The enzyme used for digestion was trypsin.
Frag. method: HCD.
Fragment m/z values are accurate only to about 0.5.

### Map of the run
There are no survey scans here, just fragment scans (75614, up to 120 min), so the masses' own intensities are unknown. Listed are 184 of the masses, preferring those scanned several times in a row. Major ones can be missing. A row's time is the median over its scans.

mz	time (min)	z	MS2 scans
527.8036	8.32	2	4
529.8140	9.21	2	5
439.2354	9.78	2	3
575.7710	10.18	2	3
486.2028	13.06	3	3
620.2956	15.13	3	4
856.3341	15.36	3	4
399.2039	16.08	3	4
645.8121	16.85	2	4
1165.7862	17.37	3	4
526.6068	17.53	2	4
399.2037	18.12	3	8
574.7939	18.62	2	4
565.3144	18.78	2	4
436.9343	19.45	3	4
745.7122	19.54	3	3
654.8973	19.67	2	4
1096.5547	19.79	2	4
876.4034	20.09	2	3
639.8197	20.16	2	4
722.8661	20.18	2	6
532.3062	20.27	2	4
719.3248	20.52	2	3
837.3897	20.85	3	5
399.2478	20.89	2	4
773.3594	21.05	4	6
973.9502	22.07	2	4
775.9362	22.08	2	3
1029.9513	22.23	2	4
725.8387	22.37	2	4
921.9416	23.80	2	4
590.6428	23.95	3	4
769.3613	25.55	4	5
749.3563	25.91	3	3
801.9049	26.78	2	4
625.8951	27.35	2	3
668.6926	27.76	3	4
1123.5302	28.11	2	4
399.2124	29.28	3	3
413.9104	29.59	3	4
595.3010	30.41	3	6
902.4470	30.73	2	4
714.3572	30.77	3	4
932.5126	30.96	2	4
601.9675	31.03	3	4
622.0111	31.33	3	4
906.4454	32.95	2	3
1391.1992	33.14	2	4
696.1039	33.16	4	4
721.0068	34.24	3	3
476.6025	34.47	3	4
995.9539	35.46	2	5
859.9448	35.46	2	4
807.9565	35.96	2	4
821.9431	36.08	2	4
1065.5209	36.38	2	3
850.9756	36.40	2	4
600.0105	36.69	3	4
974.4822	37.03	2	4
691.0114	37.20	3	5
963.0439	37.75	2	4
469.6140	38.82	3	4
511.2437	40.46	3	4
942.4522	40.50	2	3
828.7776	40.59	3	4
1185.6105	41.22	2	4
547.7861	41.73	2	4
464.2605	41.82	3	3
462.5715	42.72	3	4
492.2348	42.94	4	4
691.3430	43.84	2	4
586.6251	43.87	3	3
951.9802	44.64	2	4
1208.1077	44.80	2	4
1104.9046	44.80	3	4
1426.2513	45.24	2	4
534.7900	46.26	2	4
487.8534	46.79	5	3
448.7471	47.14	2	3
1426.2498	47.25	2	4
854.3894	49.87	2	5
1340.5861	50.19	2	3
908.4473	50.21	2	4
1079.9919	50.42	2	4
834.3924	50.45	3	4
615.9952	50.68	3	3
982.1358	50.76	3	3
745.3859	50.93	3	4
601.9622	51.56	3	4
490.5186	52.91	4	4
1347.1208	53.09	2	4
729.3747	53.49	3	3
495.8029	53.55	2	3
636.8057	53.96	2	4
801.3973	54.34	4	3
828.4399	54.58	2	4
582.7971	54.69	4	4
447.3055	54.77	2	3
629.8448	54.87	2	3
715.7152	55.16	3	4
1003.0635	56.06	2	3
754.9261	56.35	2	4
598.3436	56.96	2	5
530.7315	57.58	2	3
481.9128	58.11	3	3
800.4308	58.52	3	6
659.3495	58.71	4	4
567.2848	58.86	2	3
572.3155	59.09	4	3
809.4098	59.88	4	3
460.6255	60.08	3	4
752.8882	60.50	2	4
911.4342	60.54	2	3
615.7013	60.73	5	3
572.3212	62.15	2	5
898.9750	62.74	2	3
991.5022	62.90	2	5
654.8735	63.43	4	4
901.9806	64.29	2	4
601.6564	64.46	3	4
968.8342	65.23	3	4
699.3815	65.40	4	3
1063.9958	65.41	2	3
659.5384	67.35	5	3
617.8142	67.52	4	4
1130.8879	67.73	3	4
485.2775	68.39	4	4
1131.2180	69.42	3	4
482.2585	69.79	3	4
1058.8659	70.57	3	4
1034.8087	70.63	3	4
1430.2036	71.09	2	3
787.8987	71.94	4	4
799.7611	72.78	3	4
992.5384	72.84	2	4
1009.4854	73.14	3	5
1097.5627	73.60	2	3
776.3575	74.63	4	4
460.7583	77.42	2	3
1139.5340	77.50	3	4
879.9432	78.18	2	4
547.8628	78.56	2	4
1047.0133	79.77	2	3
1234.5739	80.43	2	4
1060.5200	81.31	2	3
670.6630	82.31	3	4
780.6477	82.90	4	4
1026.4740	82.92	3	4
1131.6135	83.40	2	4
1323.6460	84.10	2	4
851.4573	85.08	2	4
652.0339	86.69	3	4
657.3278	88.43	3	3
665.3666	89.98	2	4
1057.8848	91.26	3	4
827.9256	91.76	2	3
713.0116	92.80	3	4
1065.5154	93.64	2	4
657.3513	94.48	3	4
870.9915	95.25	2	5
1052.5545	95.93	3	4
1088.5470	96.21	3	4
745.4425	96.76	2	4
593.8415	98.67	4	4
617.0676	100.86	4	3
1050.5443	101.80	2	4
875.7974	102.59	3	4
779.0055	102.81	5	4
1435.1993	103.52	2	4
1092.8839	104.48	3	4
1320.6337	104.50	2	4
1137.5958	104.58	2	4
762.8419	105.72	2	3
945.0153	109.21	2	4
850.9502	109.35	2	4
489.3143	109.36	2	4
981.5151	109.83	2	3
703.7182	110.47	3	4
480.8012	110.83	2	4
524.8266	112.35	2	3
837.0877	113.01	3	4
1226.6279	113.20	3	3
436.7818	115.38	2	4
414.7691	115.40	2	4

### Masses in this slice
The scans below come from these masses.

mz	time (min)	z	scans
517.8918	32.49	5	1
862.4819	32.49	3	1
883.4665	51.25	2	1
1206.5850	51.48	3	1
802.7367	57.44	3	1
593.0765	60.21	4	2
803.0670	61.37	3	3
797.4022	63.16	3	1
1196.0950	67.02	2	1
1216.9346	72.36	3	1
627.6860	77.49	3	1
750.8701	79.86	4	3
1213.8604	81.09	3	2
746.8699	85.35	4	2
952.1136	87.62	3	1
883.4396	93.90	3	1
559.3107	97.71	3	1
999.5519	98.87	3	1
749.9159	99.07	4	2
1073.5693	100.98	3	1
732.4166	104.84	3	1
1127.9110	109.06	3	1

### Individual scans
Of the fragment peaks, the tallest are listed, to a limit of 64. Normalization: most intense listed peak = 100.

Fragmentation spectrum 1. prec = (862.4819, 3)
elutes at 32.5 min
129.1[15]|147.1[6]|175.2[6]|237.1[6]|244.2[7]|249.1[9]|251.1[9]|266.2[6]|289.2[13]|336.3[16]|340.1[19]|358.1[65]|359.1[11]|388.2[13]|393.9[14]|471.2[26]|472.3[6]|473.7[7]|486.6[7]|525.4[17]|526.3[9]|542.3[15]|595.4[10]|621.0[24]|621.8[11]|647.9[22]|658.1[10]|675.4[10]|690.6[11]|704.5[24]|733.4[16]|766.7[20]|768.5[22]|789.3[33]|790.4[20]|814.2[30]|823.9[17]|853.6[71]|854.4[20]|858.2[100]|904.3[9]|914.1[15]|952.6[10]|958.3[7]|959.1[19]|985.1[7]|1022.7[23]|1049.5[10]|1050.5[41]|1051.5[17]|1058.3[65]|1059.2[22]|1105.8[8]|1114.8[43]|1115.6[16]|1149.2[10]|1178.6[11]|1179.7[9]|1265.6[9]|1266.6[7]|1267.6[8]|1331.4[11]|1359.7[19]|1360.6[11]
What each peak is: 147.1 [y1 +K] | 289.2 [y3 +AA] | 388.2 [y4 +V] | 525.4 [y5 +H] | 1050.5 [y10] | 1178.6 [y11 +K] | 958.3 [y18++] | 1022.7 [y19++ +Q] | 1058.3 [y20++ +A] | 1114.8 [y21++ +L] | 358.1 [b3 +GYH] | 471.2 [b4 +L] | 542.3 [b5 +A] | 647.9 [b12++] | 704.5 [b13++ +I] | 768.5 [b14++ +K] | 1149.2 [b21++] | 766.7 [b21+++] | 129.1 [y1-H2O] | 1105.8 [y21-H2O++] | 340.1 [b3-H2O] | 733.4 [y7-H2O or b20+++] | 789.3 [y14++ or y22+++] | 359.1 [b3 M+1] | 472.3 [b4 M+1] | 1051.5 [y10 M+1] | 1179.7 [y11 M+1]
Candidate: GYHLAQGNPAREIKPTTILHVAAK
Probability correct: 99%

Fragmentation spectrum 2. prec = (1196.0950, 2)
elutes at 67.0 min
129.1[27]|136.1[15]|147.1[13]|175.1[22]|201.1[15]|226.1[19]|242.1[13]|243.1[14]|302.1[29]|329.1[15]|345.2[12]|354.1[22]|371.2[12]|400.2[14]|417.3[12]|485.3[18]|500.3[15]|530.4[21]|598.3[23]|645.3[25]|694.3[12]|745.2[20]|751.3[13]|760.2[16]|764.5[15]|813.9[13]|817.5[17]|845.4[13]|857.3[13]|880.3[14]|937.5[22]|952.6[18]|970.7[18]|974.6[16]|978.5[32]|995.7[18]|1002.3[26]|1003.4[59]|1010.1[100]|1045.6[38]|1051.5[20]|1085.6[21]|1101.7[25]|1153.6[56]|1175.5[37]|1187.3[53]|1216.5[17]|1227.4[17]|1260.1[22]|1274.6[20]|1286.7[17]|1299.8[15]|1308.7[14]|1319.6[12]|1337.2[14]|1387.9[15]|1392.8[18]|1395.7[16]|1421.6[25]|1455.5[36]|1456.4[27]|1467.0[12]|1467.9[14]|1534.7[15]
What each peak is: 147.1 [y1 +K] | 417.3 [y4 +QAA] | 530.4 [y5 +I] | 645.3 [y6 +D] | 760.2 [y7 +N[+0.9840]] | 1003.4 [y9 +SR] | 1175.5 [y11 +GD] | 1274.6 [y12 +V] | 1421.6 [y13 +F] | 1534.7 [y14 +L] | 1010.1 [y18++] | 1045.6 [y19++ +A] | 302.1 [b3 +MGI] | 598.3 [b6 +APQ] | 857.3 [b8 +QM] | 1216.5 [b11 +LFV] | 201.1 [y2-NH3] | 400.2 [y4-NH3] | 345.2 [a4] | 1187.3 [prec-H2O++]
Candidate: MGIAPQQMLFVGDSRN[+0.9840]DIQAAK
Probability correct: 75%
Runners-up: MGIAPQQMLFVGDSR[+0.9840]NDIQAAK - 20%
Positional isomers that this scan does not fully resolve.

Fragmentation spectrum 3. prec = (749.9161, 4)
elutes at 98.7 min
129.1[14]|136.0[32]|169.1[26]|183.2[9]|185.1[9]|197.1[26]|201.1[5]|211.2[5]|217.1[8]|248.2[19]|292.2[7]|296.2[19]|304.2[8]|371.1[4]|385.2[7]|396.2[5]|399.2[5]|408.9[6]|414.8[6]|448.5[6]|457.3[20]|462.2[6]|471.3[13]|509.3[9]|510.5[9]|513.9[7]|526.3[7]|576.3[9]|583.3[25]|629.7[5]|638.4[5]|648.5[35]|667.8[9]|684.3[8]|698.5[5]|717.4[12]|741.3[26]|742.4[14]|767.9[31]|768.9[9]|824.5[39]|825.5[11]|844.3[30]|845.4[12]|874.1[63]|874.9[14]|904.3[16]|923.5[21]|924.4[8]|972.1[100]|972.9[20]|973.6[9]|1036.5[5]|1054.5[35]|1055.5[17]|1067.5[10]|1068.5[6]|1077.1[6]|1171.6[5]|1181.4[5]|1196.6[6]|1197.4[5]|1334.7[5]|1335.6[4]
What each peak is: 248.2 [y2 +TK] | 1171.6 [y10] | 1334.7 [y11 +Y] | 667.8 [y11++] | 767.9 [y13++ +TV] | 824.5 [y14++ +I] | 874.1 [y15++ +V] | 583.3 [y15+++] | 972.1 [y17++ +PV] | 648.5 [y17+++] | 1077.1 [y19++ +PI] | 217.1 [b2 +TD] | 304.2 [b3 +S] | 844.3 [b8] | 471.3 [b9++ +P] | 1054.5 [b10 +I] | 576.3 [b11++ +P] | 129.1 [y1-H2O] | 399.2 [b4-H2O] | 1036.5 [b10-H2O] | 923.5 [y16++ or b9-H2O] | 136.0 [imm Y] | 845.4 [b8 M+1] | 1055.5 [b10 M+1] | 1335.6 [y11 M+1]
Candidate: TDSIEKGLPIPVVITVYADRSFTFVTK
Probability correct: 99%

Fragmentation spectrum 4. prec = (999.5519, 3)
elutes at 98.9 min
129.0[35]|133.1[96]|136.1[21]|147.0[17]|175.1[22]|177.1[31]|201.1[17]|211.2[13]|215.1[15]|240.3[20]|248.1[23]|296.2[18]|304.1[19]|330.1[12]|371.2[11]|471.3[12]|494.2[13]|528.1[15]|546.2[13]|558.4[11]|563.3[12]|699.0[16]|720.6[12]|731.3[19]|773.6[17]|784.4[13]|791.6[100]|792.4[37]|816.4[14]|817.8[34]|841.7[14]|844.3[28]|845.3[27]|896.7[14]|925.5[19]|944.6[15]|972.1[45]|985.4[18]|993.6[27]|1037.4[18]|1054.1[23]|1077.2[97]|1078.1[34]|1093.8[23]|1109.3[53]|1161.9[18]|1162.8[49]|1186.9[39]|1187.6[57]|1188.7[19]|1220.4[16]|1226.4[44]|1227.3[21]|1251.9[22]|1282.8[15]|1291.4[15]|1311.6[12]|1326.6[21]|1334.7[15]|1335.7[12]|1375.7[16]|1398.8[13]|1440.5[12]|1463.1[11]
The same neutral mass as scan 3, at another charge and at about the same time. Shared peaks include scan 3's b3, b8, b9++, y2, y11, y17++ and y19++.
What each peak is: 147.0 [y1 +K] | 248.1 [y2 +T] | 494.2 [y4 +FV] | 985.4 [y8] | 1334.7 [y11 +YAD] | 972.1 [y17++] | 1077.2 [y19++ +PI] | 1161.9 [y21++ +GL] | 1226.4 [y22++ +K] | 817.8 [y22+++] | 304.1 [b3 +TDS] | 546.2 [b5 +IE] | 731.3 [b7 +KG] | 844.3 [b8 +L] | 471.3 [b9++ +P] | 1251.9 [b23++] | 1375.7 [b25++ +FV] | 129.0 [y1-H2O] | 330.1 [y3-NH3] | 1037.4 [b10-NH3] | 528.1 [b5-H2O or b10++] | 993.6 [prec-H2O+++] | 136.1 [imm Y] | 1335.7 [y11 M+1]
Candidate: TDSIEKGLPIPVVITVYADRSFTFVTK
Probability correct: 99%

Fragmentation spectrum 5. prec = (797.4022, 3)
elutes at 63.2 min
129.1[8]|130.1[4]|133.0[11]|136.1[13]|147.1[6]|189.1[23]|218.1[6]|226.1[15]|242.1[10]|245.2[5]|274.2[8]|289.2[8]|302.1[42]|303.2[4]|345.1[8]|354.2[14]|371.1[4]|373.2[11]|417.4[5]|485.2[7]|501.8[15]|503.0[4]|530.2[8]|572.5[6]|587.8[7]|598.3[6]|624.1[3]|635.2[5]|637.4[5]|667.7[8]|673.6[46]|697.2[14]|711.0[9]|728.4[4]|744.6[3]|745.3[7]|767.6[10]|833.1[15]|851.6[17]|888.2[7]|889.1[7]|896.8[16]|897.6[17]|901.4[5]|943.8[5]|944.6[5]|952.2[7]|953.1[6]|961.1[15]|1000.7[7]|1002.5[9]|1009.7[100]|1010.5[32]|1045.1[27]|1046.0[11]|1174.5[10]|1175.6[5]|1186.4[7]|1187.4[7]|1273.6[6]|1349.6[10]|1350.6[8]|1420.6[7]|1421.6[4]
What each peak is: 147.1 [y1 +K] | 218.1 [y2 +A] | 289.2 [y3 +A] | 530.2 [y5 +IQ] | 1002.5 [y9] | 501.8 [y9++] | 1174.5 [y11 +GD] | 587.8 [y11++] | 1420.6 [y13 +FV] | 711.0 [y13++] | 767.6 [y14++ +L] | 833.1 [y15++ +M] | 896.8 [y16++ +Q] | 961.1 [y17++ +Q] | 1009.7 [y18++ +P] | 673.6 [y18+++] | 1045.1 [y19++ +A] | 697.2 [y19+++] | 189.1 [b2 +MG] | 302.1 [b3 +I] | 373.2 [b4 +A] | 598.3 [b6 +PQ] | 129.1 [y1-H2O] | 274.2 [a3] | 345.1 [a4] | 1175.6 [y11 M+1] | 1421.6 [y13 M+1]
Candidate: MGIAPQQMLFVGDSRNDIQAAK
Probability correct: 99%

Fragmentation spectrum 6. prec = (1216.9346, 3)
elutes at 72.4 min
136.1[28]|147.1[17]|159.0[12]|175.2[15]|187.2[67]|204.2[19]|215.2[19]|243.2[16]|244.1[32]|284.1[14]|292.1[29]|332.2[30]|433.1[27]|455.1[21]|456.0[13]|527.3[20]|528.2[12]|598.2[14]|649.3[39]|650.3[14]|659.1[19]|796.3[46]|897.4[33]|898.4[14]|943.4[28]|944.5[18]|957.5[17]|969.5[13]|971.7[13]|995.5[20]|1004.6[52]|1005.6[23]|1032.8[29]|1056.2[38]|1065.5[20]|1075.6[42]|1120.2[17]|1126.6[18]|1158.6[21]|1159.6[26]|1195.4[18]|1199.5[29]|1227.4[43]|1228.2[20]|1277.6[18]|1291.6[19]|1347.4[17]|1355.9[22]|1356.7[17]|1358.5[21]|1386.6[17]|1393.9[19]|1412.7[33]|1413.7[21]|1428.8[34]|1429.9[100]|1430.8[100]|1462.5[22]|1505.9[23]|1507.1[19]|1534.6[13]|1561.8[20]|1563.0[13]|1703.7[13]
What each peak is: 147.1 [y1 +K] | 244.1 [y2 +P] | 527.3 [y4 +PW] | 598.2 [y5 +A] | 969.5 [y8 +RSK] | 1056.2 [y18++] | 1227.4 [y21++ +PMD] | 1291.6 [y22++ +K] | 1412.7 [y24++ +LE] | 1505.9 [y26++ +SV] | 1004.6 [y26+++] | 1120.2 [y29+++ +YAL] | 292.1 [b2 +YQ] | 455.1 [b3 +Y] | 1561.8 [b27++] | 1703.7 [b29++ +PW] | 1462.5 [y25++ or b25++] | 136.1 [imm Y] | 159.0 [imm W]
Candidate: YQYALSVLEKPMDFTGNDTYN[+0.9840]LDRSKAPWPK
Probability correct: 40%
Runners-up: YQYALSVLEKPMDFTGN[+0.9840]DTYNLDRSKAPWPK - 35%; YQYALSVLEKPMDFTGNDTYNLDRSKAPWPK with an M+1 precursor - 5%; none of these - 20%

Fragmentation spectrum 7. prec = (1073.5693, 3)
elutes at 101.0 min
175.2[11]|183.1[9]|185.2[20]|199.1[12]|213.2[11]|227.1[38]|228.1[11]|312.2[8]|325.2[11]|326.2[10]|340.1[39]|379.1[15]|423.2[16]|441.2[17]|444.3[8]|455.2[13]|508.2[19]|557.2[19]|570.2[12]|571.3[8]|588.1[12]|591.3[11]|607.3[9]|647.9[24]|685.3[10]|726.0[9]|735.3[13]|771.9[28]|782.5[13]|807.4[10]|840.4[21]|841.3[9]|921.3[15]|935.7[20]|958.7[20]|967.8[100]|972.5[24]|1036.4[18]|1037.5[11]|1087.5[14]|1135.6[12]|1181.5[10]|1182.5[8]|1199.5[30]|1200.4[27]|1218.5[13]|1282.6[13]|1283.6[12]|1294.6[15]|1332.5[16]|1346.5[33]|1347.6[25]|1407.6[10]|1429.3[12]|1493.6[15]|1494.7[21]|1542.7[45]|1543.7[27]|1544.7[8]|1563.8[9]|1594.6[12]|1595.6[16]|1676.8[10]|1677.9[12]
What each peak is: 175.2 [y1 +R] | 557.2 [y5] | 685.3 [y6 +Q] | 972.5 [y9 +GTE] | 1087.5 [y10 +D] | 1218.5 [y11 +M] | 1332.5 [y12 +N] | 1542.7 [y14 +PL] | 771.9 [y14++] | 227.1 [b2 +LL] | 840.4 [b6] | 1181.5 [b9 +PDE] | 591.3 [b9++] | 1294.6 [b10 +I] | 647.9 [b10++] | 1407.6 [b11 +I] | 1563.8 [b13 +VG] | 782.5 [b13++] | 1676.8 [b14 +L] | 508.2 [b4-H2O] | 199.1 [a2 or b3++] | 841.3 [b6 M+1] | 1182.5 [b9 M+1] | 1543.7 [y14 M+1] | 1677.9 [b14 M+1]
Candidate: LLK[+42.0106]EWQPDEIIVGLPLNMDGTEQPLTAR
Probability correct: 45%
Runners-up: [+42.0106]-LLKEWQPDEIIVGLPLNMDGTEQPLTAR - 10%; none of these - 45%
Positional isomers that this scan does not fully resolve.

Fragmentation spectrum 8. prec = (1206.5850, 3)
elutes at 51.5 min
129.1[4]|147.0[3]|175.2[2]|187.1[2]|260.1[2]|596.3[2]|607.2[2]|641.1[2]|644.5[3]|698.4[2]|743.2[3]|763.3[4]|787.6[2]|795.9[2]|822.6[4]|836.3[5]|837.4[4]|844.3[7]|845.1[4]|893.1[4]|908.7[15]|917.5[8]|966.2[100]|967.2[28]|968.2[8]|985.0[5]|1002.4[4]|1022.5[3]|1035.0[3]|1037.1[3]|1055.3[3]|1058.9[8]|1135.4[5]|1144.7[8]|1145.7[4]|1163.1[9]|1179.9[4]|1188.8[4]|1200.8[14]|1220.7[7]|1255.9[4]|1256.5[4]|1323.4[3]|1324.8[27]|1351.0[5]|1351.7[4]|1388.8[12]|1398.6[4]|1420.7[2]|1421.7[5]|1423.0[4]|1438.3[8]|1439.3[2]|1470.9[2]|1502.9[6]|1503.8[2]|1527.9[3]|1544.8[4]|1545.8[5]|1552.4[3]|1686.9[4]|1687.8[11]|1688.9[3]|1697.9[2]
What each peak is: 175.2 [y1 +R] | 917.5 [y9] | 1323.4 [y13] | 1163.1 [y22++] | 1220.7 [y23++ +D] | 1324.8 [y25++ +HA] | 1388.8 [y26++ +K] | 1438.3 [y27++ +V] | 1502.9 [y28++ +E] | 1552.4 [y29++ +V] | 1135.4 [y32+++ +NDA] | 743.2 [b7] | 1686.9 [b32++] | 1420.7 [y14-H2O] | 1421.7 [y14-NH3] | 187.1 [a2] | 1200.8 [prec-H2O+++]
Candidate: TLNDAVEVKHADNTLTFGPRDGYADGWAQAGTAR
Probability correct: 90%

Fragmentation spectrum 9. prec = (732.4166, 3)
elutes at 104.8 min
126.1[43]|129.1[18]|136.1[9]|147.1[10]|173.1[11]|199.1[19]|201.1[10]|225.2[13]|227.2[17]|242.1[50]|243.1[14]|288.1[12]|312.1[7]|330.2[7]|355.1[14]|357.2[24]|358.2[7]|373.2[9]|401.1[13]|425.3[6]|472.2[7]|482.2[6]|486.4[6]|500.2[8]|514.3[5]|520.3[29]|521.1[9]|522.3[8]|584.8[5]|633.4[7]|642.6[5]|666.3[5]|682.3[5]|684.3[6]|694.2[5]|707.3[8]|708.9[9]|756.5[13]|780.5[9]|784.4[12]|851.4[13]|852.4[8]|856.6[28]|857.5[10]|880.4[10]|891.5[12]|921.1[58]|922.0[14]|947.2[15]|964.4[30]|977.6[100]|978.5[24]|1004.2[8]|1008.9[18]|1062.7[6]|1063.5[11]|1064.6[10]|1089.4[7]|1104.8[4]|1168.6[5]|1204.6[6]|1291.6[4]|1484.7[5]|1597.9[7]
What each peak is: 288.1 [y2 +LR] | 401.1 [y3 +I] | 201.1 [y3++] | 514.3 [y8++] | 642.6 [y10++ +KQ] | 707.3 [y11++ +E] | 1062.7 [y18++] | 708.9 [y18+++] | 482.2 [b5] | 242.1 [b5++] | 684.3 [b7 +MA] | 1168.6 [b11] | 584.8 [b11++] | 520.3 [y4-H2O] | 633.4 [y10-H2O++] | 756.5 [y12++ or b14-H2O++]
Candidate: AAIIIMAVEKQTLM[+15.9949]QHILR
Probability correct: 90%

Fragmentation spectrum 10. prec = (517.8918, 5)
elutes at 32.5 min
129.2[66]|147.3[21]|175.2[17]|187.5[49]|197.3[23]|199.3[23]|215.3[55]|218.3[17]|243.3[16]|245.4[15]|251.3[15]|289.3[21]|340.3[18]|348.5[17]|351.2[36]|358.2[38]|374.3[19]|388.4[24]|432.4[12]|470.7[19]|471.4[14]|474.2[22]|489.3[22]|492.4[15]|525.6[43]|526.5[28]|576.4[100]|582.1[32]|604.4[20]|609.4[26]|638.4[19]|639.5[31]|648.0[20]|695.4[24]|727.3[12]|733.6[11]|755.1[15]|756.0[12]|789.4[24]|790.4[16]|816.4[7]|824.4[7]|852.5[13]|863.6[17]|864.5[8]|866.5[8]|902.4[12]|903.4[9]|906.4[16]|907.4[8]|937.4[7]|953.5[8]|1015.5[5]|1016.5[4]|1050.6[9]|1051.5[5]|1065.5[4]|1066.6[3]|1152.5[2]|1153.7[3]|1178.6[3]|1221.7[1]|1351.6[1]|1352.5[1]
Same neutral mass as scan 1, in a different charge state and at about the same time. Recurring here: that scan's b4, b12++, y1, y3, y4, y5, y10 and y11.
What each peak is: 147.3 [y1 +K] | 218.3 [y2 +A] | 289.3 [y3 +A] | 388.4 [y4 +V] | 525.6 [y5 +H] | 638.4 [y6 +L] | 852.5 [y8 +TI] | 953.5 [y9 +T] | 1050.6 [y10 +P] | 1178.6 [y11 +K] | 358.2 [b3 +GYH] | 471.4 [b4 +L] | 727.3 [b7 +AQG] | 648.0 [b12++] | 129.2 [y1-H2O] | 340.3 [b3-H2O] | 695.4 [b13-H2O++] | 733.6 [y7-H2O or b20+++] | 789.4 [y14++ or y22+++] | 1051.5 [y10 M+1]
Candidate: GYHLAQGNPAREIKPTTILHVAAK
Probability correct: 99%

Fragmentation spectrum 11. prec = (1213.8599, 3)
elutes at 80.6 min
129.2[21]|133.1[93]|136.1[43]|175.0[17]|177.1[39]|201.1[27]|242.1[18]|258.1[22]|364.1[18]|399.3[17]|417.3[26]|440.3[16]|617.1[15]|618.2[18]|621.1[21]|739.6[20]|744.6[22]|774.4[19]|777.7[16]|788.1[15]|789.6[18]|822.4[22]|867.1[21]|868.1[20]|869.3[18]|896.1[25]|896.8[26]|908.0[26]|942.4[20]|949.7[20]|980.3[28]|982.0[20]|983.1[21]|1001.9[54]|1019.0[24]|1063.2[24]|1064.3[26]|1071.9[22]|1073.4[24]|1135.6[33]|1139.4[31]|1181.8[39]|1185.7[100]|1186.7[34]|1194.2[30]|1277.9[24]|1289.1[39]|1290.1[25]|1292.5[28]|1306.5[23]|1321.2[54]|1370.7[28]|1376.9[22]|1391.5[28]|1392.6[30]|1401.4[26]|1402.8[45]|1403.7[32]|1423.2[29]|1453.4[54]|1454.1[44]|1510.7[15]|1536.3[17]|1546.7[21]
What each peak is: 175.0 [y1 +R] | 617.1 [y5] | 982.0 [y16++] | 1292.5 [y21++] | 1321.2 [y22++ +G] | 1453.4 [y24++ +TY] | 201.1 [b2 +EA] | 364.1 [b3 +Y] | 621.1 [b6 +AAD] | 417.3 [b4-H2O] | 822.4 [y13++ or y20-H2O+++] | 1402.8 [y23++ or b24++] | 136.1 [imm Y]
Candidate: EAYAADITYGTNNEYGFDYLRDNM[+15.9949]AFSPEER with an M+1 precursor
Probability correct: 90%

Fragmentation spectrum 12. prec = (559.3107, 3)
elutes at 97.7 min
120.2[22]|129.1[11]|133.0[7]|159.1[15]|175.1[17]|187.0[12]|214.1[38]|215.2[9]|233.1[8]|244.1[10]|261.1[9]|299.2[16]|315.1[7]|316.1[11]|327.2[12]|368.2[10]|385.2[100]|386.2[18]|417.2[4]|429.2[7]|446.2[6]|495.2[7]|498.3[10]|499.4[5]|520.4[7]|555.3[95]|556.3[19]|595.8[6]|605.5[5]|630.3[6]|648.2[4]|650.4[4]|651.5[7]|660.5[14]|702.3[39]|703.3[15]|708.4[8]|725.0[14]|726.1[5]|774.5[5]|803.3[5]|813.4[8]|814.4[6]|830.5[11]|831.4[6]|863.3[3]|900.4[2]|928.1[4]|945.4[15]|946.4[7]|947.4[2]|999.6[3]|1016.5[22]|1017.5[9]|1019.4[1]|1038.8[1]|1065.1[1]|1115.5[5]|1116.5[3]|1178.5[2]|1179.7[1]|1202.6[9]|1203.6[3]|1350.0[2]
What each peak is: 175.1 [y1 +R] | 385.2 [y3 +PI] | 498.3 [y4 +I] | 555.3 [y5 +G] | 702.3 [y6 +F] | 830.5 [y7 +Q] | 945.4 [y8 +D] | 1016.5 [y9 +A] | 1115.5 [y10 +V] | 1202.6 [y11 +S] | 214.1 [b3 +GGV] | 327.2 [b4 +I] | 1178.5 [b12] | 368.2 [y3-NH3] | 813.4 [y7-NH3] | 999.6 [y9-NH3] | 299.2 [a4] | 446.2 [a5] | 120.2 [imm F] | 386.2 [y3 M+1] | 556.3 [y5 M+1] | 703.3 [y6 M+1] | 831.4 [y7 M+1] | 946.4 [y8 M+1] | 1017.5 [y9 M+1] | 1116.5 [y10 M+1] | 1203.6 [y11 M+1]
Candidate: GGVIFSVADQFGIPIR
Probability correct: 99%

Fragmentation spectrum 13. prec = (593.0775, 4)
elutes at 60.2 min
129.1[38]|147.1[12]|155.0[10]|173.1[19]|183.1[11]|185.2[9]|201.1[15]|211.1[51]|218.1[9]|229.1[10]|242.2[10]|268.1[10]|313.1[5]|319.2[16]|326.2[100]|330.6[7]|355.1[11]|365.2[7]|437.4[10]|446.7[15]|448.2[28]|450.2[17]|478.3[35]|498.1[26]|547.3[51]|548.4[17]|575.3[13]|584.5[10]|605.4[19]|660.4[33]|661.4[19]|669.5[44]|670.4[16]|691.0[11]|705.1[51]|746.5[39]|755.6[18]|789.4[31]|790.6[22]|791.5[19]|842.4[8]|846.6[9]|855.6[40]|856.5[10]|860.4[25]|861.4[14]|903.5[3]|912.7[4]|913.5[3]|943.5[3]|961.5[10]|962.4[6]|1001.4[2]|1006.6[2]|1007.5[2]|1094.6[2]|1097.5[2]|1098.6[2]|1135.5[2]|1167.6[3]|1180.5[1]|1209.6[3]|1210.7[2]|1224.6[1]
What each peak is: 147.1 [y1 +K] | 218.1 [y2 +A] | 319.2 [y3 +T] | 448.2 [y4 +E] | 547.3 [y5 +V] | 660.4 [y6 +I] | 330.6 [y6++] | 789.4 [y7 +E] | 860.4 [y8 +A] | 961.5 [y9 +T] | 242.2 [b2 +LK] | 313.1 [b3 +A] | 575.3 [b5 +FD] | 1094.6 [b9] | 1209.6 [b10 +D] | 605.4 [b10++] | 669.5 [b11++ +Q] | 446.7 [b11+++] | 705.1 [b12++ +A] | 755.6 [b13++ +T] | 855.6 [b15++ +AE] | 129.1 [y1-H2O] | 201.1 [y2-NH3] | 842.4 [y8-H2O] | 943.5 [y9-H2O] | 746.5 [b13-H2O++] | 846.6 [b15-H2O++] | 548.4 [y5 M+1] | 861.4 [y8 M+1] | 962.4 [y9 M+1] | 1210.7 [b10 M+1]
Candidate: LKAFDHRLIDQATAEIVETAK
Probability correct: 99%

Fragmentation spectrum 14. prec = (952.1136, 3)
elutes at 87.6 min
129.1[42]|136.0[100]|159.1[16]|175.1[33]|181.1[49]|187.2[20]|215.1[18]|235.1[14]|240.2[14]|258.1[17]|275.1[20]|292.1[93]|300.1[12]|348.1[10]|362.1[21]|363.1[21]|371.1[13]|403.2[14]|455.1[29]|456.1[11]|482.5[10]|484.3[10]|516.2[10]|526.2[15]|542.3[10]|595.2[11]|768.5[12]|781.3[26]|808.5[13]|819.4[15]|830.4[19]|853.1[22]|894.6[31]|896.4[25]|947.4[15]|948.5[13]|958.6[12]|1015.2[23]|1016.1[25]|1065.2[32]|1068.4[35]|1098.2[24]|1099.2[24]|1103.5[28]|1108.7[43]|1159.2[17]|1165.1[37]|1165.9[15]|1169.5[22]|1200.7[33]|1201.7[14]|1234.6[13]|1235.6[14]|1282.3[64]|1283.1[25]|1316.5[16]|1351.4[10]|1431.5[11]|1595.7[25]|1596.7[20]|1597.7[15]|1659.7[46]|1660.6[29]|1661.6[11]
What each peak is: 175.1 [y1 +R] | 403.2 [y3 +LD] | 781.3 [y6 +TYN] | 896.4 [y7 +D] | 1068.4 [y9 +GN[+0.9840]] | 1169.5 [y10 +T] | 1316.5 [y11 +F] | 1431.5 [y12 +D] | 1659.7 [y14 +PM] | 830.4 [y14++] | 894.6 [y15++ +K] | 1015.2 [y17++ +LE] | 1065.2 [y18++ +V] | 1108.7 [y19++ +S] | 1165.1 [y20++ +L] | 1200.7 [y21++ +A] | 1282.3 [y22++ +Y] | 292.1 [b2 +YQ] | 455.1 [b3 +Y] | 526.2 [b4 +A] | 275.1 [b2-NH3] | 136.0 [imm Y] | 456.1 [b3 M+1] | 1660.6 [y14 M+1]
Candidate: YQYALSVLEKPMDFTGN[+0.9840]DTYNLDR
Probability correct: 95%

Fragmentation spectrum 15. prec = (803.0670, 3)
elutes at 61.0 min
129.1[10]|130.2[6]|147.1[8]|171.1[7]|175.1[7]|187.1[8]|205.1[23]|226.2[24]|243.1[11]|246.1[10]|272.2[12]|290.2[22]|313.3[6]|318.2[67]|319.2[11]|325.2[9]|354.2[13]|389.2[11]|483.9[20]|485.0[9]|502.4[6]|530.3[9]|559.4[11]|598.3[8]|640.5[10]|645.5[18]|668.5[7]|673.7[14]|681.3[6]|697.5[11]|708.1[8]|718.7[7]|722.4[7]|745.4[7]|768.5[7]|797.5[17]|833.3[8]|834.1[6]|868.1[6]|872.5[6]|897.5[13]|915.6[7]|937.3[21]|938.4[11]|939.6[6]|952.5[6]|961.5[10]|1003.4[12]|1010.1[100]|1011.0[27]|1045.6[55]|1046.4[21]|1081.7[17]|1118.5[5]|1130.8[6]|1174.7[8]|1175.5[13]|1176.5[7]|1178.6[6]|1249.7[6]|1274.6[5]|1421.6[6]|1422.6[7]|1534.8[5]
Against scan 5, this peptide measures about 16.99 Da heavier. The peaks in common include scan 5's y1, y5, y15++, y17++, y18++, y18+++ and y19+++.
What each peak is: 147.1 [y1 +K] | 530.3 [y5] | 1003.4 [y9] | 502.4 [y9++] | 1118.5 [y10 +D] | 1175.5 [y11 +G] | 1274.6 [y12 +V] | 1421.6 [y13 +F] | 1534.8 [y14 +L] | 833.3 [y15++ +M] | 897.5 [y16++ +Q] | 961.5 [y17++ +Q] | 1010.1 [y18++ +P] | 673.7 [y18+++] | 1045.6 [y19++ +A] | 697.5 [y19+++] | 1130.8 [y21++ +GI] | 205.1 [b2 +M[+15.9949]G] | 318.2 [b3 +I] | 389.2 [b4 +A] | 129.1 [y1-H2O] | 272.2 [y3-NH3] | 952.5 [y17-H2O++] | 187.1 [b2-H2O] | 290.2 [a3] | 645.5 [b12++ or y6] | 1176.5 [y11 M+1] | 1422.6 [y13 M+1]
Candidate: M[+15.9949]GIAPQQMLFVGDSRN[+0.9840]DIQAAK
Probability correct: 90%

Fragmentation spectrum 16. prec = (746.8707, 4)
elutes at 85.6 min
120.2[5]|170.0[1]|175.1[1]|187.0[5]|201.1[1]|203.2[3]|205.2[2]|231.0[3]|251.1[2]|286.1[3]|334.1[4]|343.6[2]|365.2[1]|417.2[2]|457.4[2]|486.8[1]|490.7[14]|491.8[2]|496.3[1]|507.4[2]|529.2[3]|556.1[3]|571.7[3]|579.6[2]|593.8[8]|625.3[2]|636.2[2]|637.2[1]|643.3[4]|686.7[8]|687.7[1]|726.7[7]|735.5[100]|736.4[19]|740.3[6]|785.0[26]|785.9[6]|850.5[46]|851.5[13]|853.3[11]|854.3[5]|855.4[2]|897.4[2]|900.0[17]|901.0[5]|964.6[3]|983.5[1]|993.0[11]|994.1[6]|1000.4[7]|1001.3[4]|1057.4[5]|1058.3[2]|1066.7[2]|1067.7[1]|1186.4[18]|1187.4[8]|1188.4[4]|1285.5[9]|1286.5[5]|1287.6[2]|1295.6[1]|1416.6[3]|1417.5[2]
What each peak is: 417.2 [y4] | 571.7 [y10++] | 636.2 [y11++ +E] | 686.7 [y12++ +T] | 735.5 [y13++ +P] | 490.7 [y13+++] | 785.0 [y14++ +V] | 850.5 [y15++ +M] | 900.0 [y16++ +V] | 964.6 [y17++ +E] | 993.0 [y18++ +G] | 251.1 [b2 +LH] | 365.2 [b3 +N] | 740.3 [b6 +MED] | 853.3 [b7 +L] | 1000.4 [b8 +F] | 1057.4 [b9 +G] | 529.2 [b9++] | 1186.4 [b10 +E] | 593.8 [b10++] | 1285.5 [b11 +V] | 1416.6 [b12 +M] | 286.1 [y2-NH3] | 854.3 [b7 M+1] | 1001.3 [b8 M+1] | 1058.3 [b9 M+1] | 1187.4 [b10 M+1] | 1286.5 [b11 M+1] | 1417.5 [b12 M+1]
Candidate: LHNMEDLFGEVMVPTEEVVEIRGGQR
Probability correct: 99%

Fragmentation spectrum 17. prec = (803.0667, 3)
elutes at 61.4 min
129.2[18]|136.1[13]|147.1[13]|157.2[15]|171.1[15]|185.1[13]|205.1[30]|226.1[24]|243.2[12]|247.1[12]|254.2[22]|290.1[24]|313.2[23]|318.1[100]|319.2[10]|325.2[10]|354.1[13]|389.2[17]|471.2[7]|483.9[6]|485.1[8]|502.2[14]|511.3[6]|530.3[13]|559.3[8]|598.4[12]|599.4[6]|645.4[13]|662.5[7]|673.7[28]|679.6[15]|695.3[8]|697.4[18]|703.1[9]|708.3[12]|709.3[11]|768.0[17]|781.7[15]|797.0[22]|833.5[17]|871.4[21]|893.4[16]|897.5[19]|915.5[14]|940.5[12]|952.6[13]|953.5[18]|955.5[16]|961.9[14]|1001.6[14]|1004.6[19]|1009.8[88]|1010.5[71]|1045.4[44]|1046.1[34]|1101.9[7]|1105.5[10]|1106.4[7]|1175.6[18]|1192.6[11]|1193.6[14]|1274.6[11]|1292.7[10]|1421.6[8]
Same precursor as scan 15 and at about the same time. Shared peaks include that scan's y11, y12, y13, y15++, y16++, y17++, y18++ and y19++.
What each peak is: 147.1 [y1 +K] | 530.3 [y5] | 645.4 [y6 +D] | 1175.6 [y11] | 1274.6 [y12 +V] | 1421.6 [y13 +F] | 768.0 [y14++ +L] | 833.5 [y15++ +M] | 897.5 [y16++ +Q] | 961.9 [y17++ +Q] | 1009.8 [y18++ +P] | 1045.4 [y19++ +A] | 1101.9 [y20++ +I] | 205.1 [b2 +M[+15.9949]G] | 318.1 [b3 +I] | 389.2 [b4 +A] | 129.2 [y1-H2O] | 290.1 [a3] | 1105.5 [a10]
Candidate: M[+15.9949]GIAPQQMLFVGDSRN[+0.9840]DIQAAK
Probability correct: 90%

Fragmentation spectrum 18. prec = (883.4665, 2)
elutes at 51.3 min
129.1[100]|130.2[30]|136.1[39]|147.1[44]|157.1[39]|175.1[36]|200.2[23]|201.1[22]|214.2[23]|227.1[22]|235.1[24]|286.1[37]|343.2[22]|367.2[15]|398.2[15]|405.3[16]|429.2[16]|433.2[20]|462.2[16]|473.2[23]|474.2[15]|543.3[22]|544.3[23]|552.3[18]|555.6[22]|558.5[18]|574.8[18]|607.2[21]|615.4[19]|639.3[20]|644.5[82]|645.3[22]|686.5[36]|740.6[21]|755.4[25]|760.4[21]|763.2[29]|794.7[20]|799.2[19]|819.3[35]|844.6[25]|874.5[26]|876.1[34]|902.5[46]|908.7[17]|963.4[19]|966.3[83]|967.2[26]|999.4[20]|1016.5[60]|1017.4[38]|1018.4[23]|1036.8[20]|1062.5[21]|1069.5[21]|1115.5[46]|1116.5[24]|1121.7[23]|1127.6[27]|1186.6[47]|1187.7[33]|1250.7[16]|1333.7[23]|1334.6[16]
What each peak is: 147.1 [y1 +K] | 615.4 [y5] | 686.5 [y6 +A] | 902.5 [y8 +TD] | 1016.5 [y9 +N] | 1115.5 [y10 +V] | 558.5 [y10++] | 1186.6 [y11 +A] | 1333.7 [y12 +F] | 157.1 [b2 +GV] | 286.1 [b3 +E] | 433.2 [b4 +F] | 398.2 [y3-H2O] | 1062.5 [b10-H2O] | 129.1 [a2] | 405.3 [a4] | 552.3 [a5] | 874.5 [prec-H2O++] | 1017.4 [y9 M+1] | 1116.5 [y10 M+1] | 1187.7 [y11 M+1] | 1334.6 [y12 M+1]
Candidate: GVEFFAVNTDAQALRK
Probability correct: 99%

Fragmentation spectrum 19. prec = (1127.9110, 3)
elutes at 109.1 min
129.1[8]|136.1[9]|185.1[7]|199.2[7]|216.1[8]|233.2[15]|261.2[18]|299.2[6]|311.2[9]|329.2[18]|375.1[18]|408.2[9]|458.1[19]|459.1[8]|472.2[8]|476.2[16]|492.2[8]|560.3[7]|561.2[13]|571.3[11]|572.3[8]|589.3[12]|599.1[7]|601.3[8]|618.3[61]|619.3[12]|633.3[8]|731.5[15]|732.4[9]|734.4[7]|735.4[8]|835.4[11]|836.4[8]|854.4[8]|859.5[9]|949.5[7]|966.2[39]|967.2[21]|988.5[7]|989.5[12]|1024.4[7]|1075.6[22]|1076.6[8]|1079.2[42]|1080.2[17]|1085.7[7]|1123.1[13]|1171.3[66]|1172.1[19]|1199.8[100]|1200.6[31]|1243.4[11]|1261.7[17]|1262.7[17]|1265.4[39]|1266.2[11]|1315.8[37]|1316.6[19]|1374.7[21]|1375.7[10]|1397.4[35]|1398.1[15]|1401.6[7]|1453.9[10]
What each peak is: 408.2 [y3 +NFK] | 618.3 [y5 +PL] | 731.5 [y6 +L] | 859.5 [y7 +K] | 988.5 [y8 +E] | 1075.6 [y9 +S] | 1261.7 [y10 +W] | 1374.7 [y11 +L] | 966.2 [y16++] | 1079.2 [y18++ +PE] | 1123.1 [y19++ +S] | 1171.3 [y20++ +P] | 1199.8 [y21++ +G] | 1265.4 [y22++ +M] | 1315.8 [y23++ +T] | 1397.4 [y24++ +Y] | 1453.9 [y25++ +L] | 261.2 [b2 +FL] | 375.1 [b3 +N] | 476.2 [b4 +T] | 589.3 [b5 +L] | 129.1 [y1-H2O] | 601.3 [y5-NH3] | 458.1 [b4-H2O] | 571.3 [b5-H2O] | 734.4 [b6-H2O] | 835.4 [b7-H2O] | 1024.4 [b9-NH3] | 233.2 [a2] | 136.1 [imm Y] | 459.1 [b4-H2O M+1] | 619.3 [y5 M+1] | 732.4 [y6 M+1] | 1076.6 [y9 M+1] | 1375.7 [y11 M+1]
Candidate: FLNTLYTMGPSPEPNMTILWSEKLPLNFK
Probability correct: 99%

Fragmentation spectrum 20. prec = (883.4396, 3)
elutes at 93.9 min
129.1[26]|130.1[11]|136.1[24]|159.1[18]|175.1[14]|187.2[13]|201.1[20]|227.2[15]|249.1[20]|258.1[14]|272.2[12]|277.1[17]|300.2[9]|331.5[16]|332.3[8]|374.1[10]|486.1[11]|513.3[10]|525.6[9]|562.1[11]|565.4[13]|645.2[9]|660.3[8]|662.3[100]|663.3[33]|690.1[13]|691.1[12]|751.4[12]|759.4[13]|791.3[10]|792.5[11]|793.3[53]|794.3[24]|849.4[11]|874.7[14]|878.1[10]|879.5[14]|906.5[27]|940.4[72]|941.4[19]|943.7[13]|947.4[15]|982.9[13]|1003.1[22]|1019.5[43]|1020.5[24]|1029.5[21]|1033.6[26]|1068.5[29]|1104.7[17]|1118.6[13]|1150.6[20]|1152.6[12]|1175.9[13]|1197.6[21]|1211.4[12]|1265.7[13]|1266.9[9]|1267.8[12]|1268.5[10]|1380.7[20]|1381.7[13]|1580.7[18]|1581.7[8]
What each peak is: 175.1 [y1 +R] | 565.4 [y4 +NYL] | 662.3 [y5 +P] | 793.3 [y6 +M] | 940.4 [y7 +F] | 1068.5 [y8 +Q] | 1197.6 [y9 +E] | 1268.5 [y10 +A] | 277.1 [b2 +LY] | 660.3 [b5 +VQR] | 759.4 [b6 +V] | 906.5 [b7 +F] | 1019.5 [b8 +I] | 1150.6 [b9 +M] | 1265.7 [b10 +D] | 1380.7 [b11 +D] | 1580.7 [b13 +AE] | 1033.6 [b17-H2O++] | 249.1 [a2] | 136.1 [imm Y] | 663.3 [y5 M+1] | 794.3 [y6 M+1] | 941.4 [y7 M+1] | 1020.5 [b8 M+1] | 1381.7 [b11 M+1] | 1581.7 [b13 M+1]
Candidate: LYVQRVFIMDDAEQFMPNYLR
Probability correct: 99%

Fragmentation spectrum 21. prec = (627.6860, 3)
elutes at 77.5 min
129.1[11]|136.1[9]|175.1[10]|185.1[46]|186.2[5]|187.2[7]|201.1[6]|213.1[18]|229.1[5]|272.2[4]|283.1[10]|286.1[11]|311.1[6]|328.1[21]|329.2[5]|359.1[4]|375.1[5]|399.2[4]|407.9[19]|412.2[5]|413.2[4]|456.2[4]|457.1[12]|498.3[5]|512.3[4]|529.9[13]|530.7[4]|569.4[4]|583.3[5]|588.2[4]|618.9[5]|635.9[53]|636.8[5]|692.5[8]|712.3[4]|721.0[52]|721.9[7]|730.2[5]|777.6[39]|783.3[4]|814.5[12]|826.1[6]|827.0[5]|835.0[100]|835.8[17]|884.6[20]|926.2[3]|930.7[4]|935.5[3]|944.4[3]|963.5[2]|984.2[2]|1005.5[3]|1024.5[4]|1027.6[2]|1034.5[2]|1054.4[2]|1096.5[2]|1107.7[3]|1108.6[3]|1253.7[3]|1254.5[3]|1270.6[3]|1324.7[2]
What each peak is: 175.1 [y1 +R] | 814.5 [y7] | 407.9 [y7++] | 529.9 [y9++ +ED] | 1270.6 [y11 +PD] | 635.9 [y11++] | 692.5 [y12++ +L] | 721.0 [y13++ +G] | 777.6 [y14++ +L] | 835.0 [y15++ +D] | 884.6 [y16++ +V] | 213.1 [b2 +IV] | 328.1 [b3 +D] | 498.3 [b5 +LG] | 412.2 [b8++ +LPD] | 1324.7 [b13] | 185.1 [a2]
Candidate: IVDLGLPDEDGLSLIRR
Probability correct: 99%

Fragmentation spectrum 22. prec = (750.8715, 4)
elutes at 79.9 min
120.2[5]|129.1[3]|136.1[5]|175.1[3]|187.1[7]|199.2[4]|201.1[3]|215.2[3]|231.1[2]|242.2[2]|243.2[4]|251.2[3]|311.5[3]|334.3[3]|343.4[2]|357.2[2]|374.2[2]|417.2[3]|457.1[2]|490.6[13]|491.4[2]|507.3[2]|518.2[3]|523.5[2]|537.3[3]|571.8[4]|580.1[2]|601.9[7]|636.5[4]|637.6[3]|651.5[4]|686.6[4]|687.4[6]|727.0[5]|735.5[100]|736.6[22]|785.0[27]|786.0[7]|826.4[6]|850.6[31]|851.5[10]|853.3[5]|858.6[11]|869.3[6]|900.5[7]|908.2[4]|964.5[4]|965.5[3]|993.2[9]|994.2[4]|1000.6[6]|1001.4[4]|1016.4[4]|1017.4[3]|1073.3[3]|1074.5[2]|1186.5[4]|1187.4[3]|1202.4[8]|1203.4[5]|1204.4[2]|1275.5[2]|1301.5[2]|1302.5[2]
Against scan 16, this peptide measures about 16.00 Da heavier. The peaks in common include that scan's b2, y4, y13++, y13+++, y14++, y15++, y17++ and y18++. Moved by the same mass, divided by the ion's charge: scan 16's b7 to 869.3, b8 to 1016.4, b9 to 1073.3, b9++ to 537.3, b10 to 1202.4.
What each peak is: 175.1 [y1 +R] | 417.2 [y4 +GGQ] | 686.6 [y6 +IR] | 735.5 [y13++] | 490.6 [y13+++] | 785.0 [y14++ +V] | 850.6 [y15++ +M] | 964.5 [y17++ +EV] | 993.2 [y18++ +G] | 251.2 [b2 +LH] | 869.3 [b7] | 1016.4 [b8 +F] | 1073.3 [b9 +G] | 537.3 [b9++] | 1202.4 [b10 +E] | 1301.5 [b11 +V] | 120.2 [imm F] | 1017.4 [b8 M+1] | 1074.5 [b9 M+1] | 1203.4 [b10 M+1] | 1302.5 [b11 M+1]
Candidate: LHNM[+15.9949]EDLFGEVMVPTEEVVEIRGGQR
Probability correct: 99%

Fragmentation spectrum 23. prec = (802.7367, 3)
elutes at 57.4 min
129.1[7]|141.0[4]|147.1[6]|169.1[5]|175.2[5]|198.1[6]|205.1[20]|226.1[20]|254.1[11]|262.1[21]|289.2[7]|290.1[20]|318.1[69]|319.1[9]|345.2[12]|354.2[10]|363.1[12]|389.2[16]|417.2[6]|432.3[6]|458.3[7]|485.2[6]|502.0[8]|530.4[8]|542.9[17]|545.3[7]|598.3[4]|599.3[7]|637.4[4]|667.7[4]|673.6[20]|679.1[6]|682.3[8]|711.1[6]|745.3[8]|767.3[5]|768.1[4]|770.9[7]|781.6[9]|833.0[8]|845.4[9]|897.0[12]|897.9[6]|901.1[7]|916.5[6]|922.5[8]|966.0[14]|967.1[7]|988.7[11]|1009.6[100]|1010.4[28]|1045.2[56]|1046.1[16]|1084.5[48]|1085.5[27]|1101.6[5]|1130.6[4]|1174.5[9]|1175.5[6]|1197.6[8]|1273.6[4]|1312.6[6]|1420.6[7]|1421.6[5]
Relative to scan 17, the neutral mass is about 0.99 Da lighter. The peaks in common include scan 17's b3, b4, y1, y5, y15++, y18++, y19++ and y20++.
What each peak is: 147.1 [y1 +K] | 289.2 [y3 +AA] | 417.2 [y4 +Q] | 530.4 [y5 +I] | 502.0 [y9++] | 1174.5 [y11 +GD] | 1273.6 [y12 +V] | 637.4 [y12++] | 1420.6 [y13 +F] | 711.1 [y13++] | 767.3 [y14++ +L] | 833.0 [y15++ +M] | 897.0 [y16++ +Q] | 1009.6 [y18++ +PQ] | 673.6 [y18+++] | 1045.2 [y19++ +A] | 1101.6 [y20++ +I] | 205.1 [b2 +M[+15.9949]G] | 318.1 [b3 +I] | 389.2 [b4 +A] | 129.1 [y1-H2O] | 290.1 [a3] | 845.4 [a8] | 1175.5 [y11 M+1] | 1421.6 [y13 M+1]
Candidate: M[+15.9949]GIAPQQMLFVGDSRNDIQAAK
Probability correct: 99%

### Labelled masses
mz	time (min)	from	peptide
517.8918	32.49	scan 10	GYHLAQGNPAREIKPTTILHVAAK
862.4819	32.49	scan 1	GYHLAQGNPAREIKPTTILHVAAK
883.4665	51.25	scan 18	GVEFFAVNTDAQALRK
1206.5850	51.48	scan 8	TLNDAVEVKHADNTLTFGPRDGYADGWAQAGTAR
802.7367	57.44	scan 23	M[+15.9949]GIAPQQMLFVGDSRNDIQAAK
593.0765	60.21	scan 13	LKAFDHRLIDQATAEIVETAK
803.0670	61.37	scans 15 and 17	M[+15.9949]GIAPQQMLFVGDSRN[+0.9840]DIQAAK
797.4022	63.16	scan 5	MGIAPQQMLFVGDSRNDIQAAK
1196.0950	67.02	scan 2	MGIAPQQMLFVGDSRN[+0.9840]DIQAAK (site uncertain)
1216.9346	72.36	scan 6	YQYALSVLEKPMDFTGNDTYN[+0.9840]LDRSKAPWPK (only a guess)
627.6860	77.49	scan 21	IVDLGLPDEDGLSLIRR
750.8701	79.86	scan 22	LHNM[+15.9949]EDLFGEVMVPTEEVVEIRGGQR
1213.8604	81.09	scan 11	EAYAADITYGTNNEYGFDYLRDNM[+15.9949]AFSPEER with an M+1 precursor
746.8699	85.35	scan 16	LHNMEDLFGEVMVPTEEVVEIRGGQR
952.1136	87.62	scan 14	YQYALSVLEKPMDFTGN[+0.9840]DTYNLDR
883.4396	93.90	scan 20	LYVQRVFIMDDAEQFMPNYLR
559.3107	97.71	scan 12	GGVIFSVADQFGIPIR
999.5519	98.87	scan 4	TDSIEKGLPIPVVITVYADRSFTFVTK
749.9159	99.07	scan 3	TDSIEKGLPIPVVITVYADRSFTFVTK
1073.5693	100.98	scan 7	LLK[+42.0106]EWQPDEIIVGLPLNMDGTEQPLTAR (only a guess)
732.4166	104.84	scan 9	AAIIIMAVEKQTLM[+15.9949]QHILR
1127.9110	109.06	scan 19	FLNTLYTMGPSPEPNMTILWSEKLPLNFK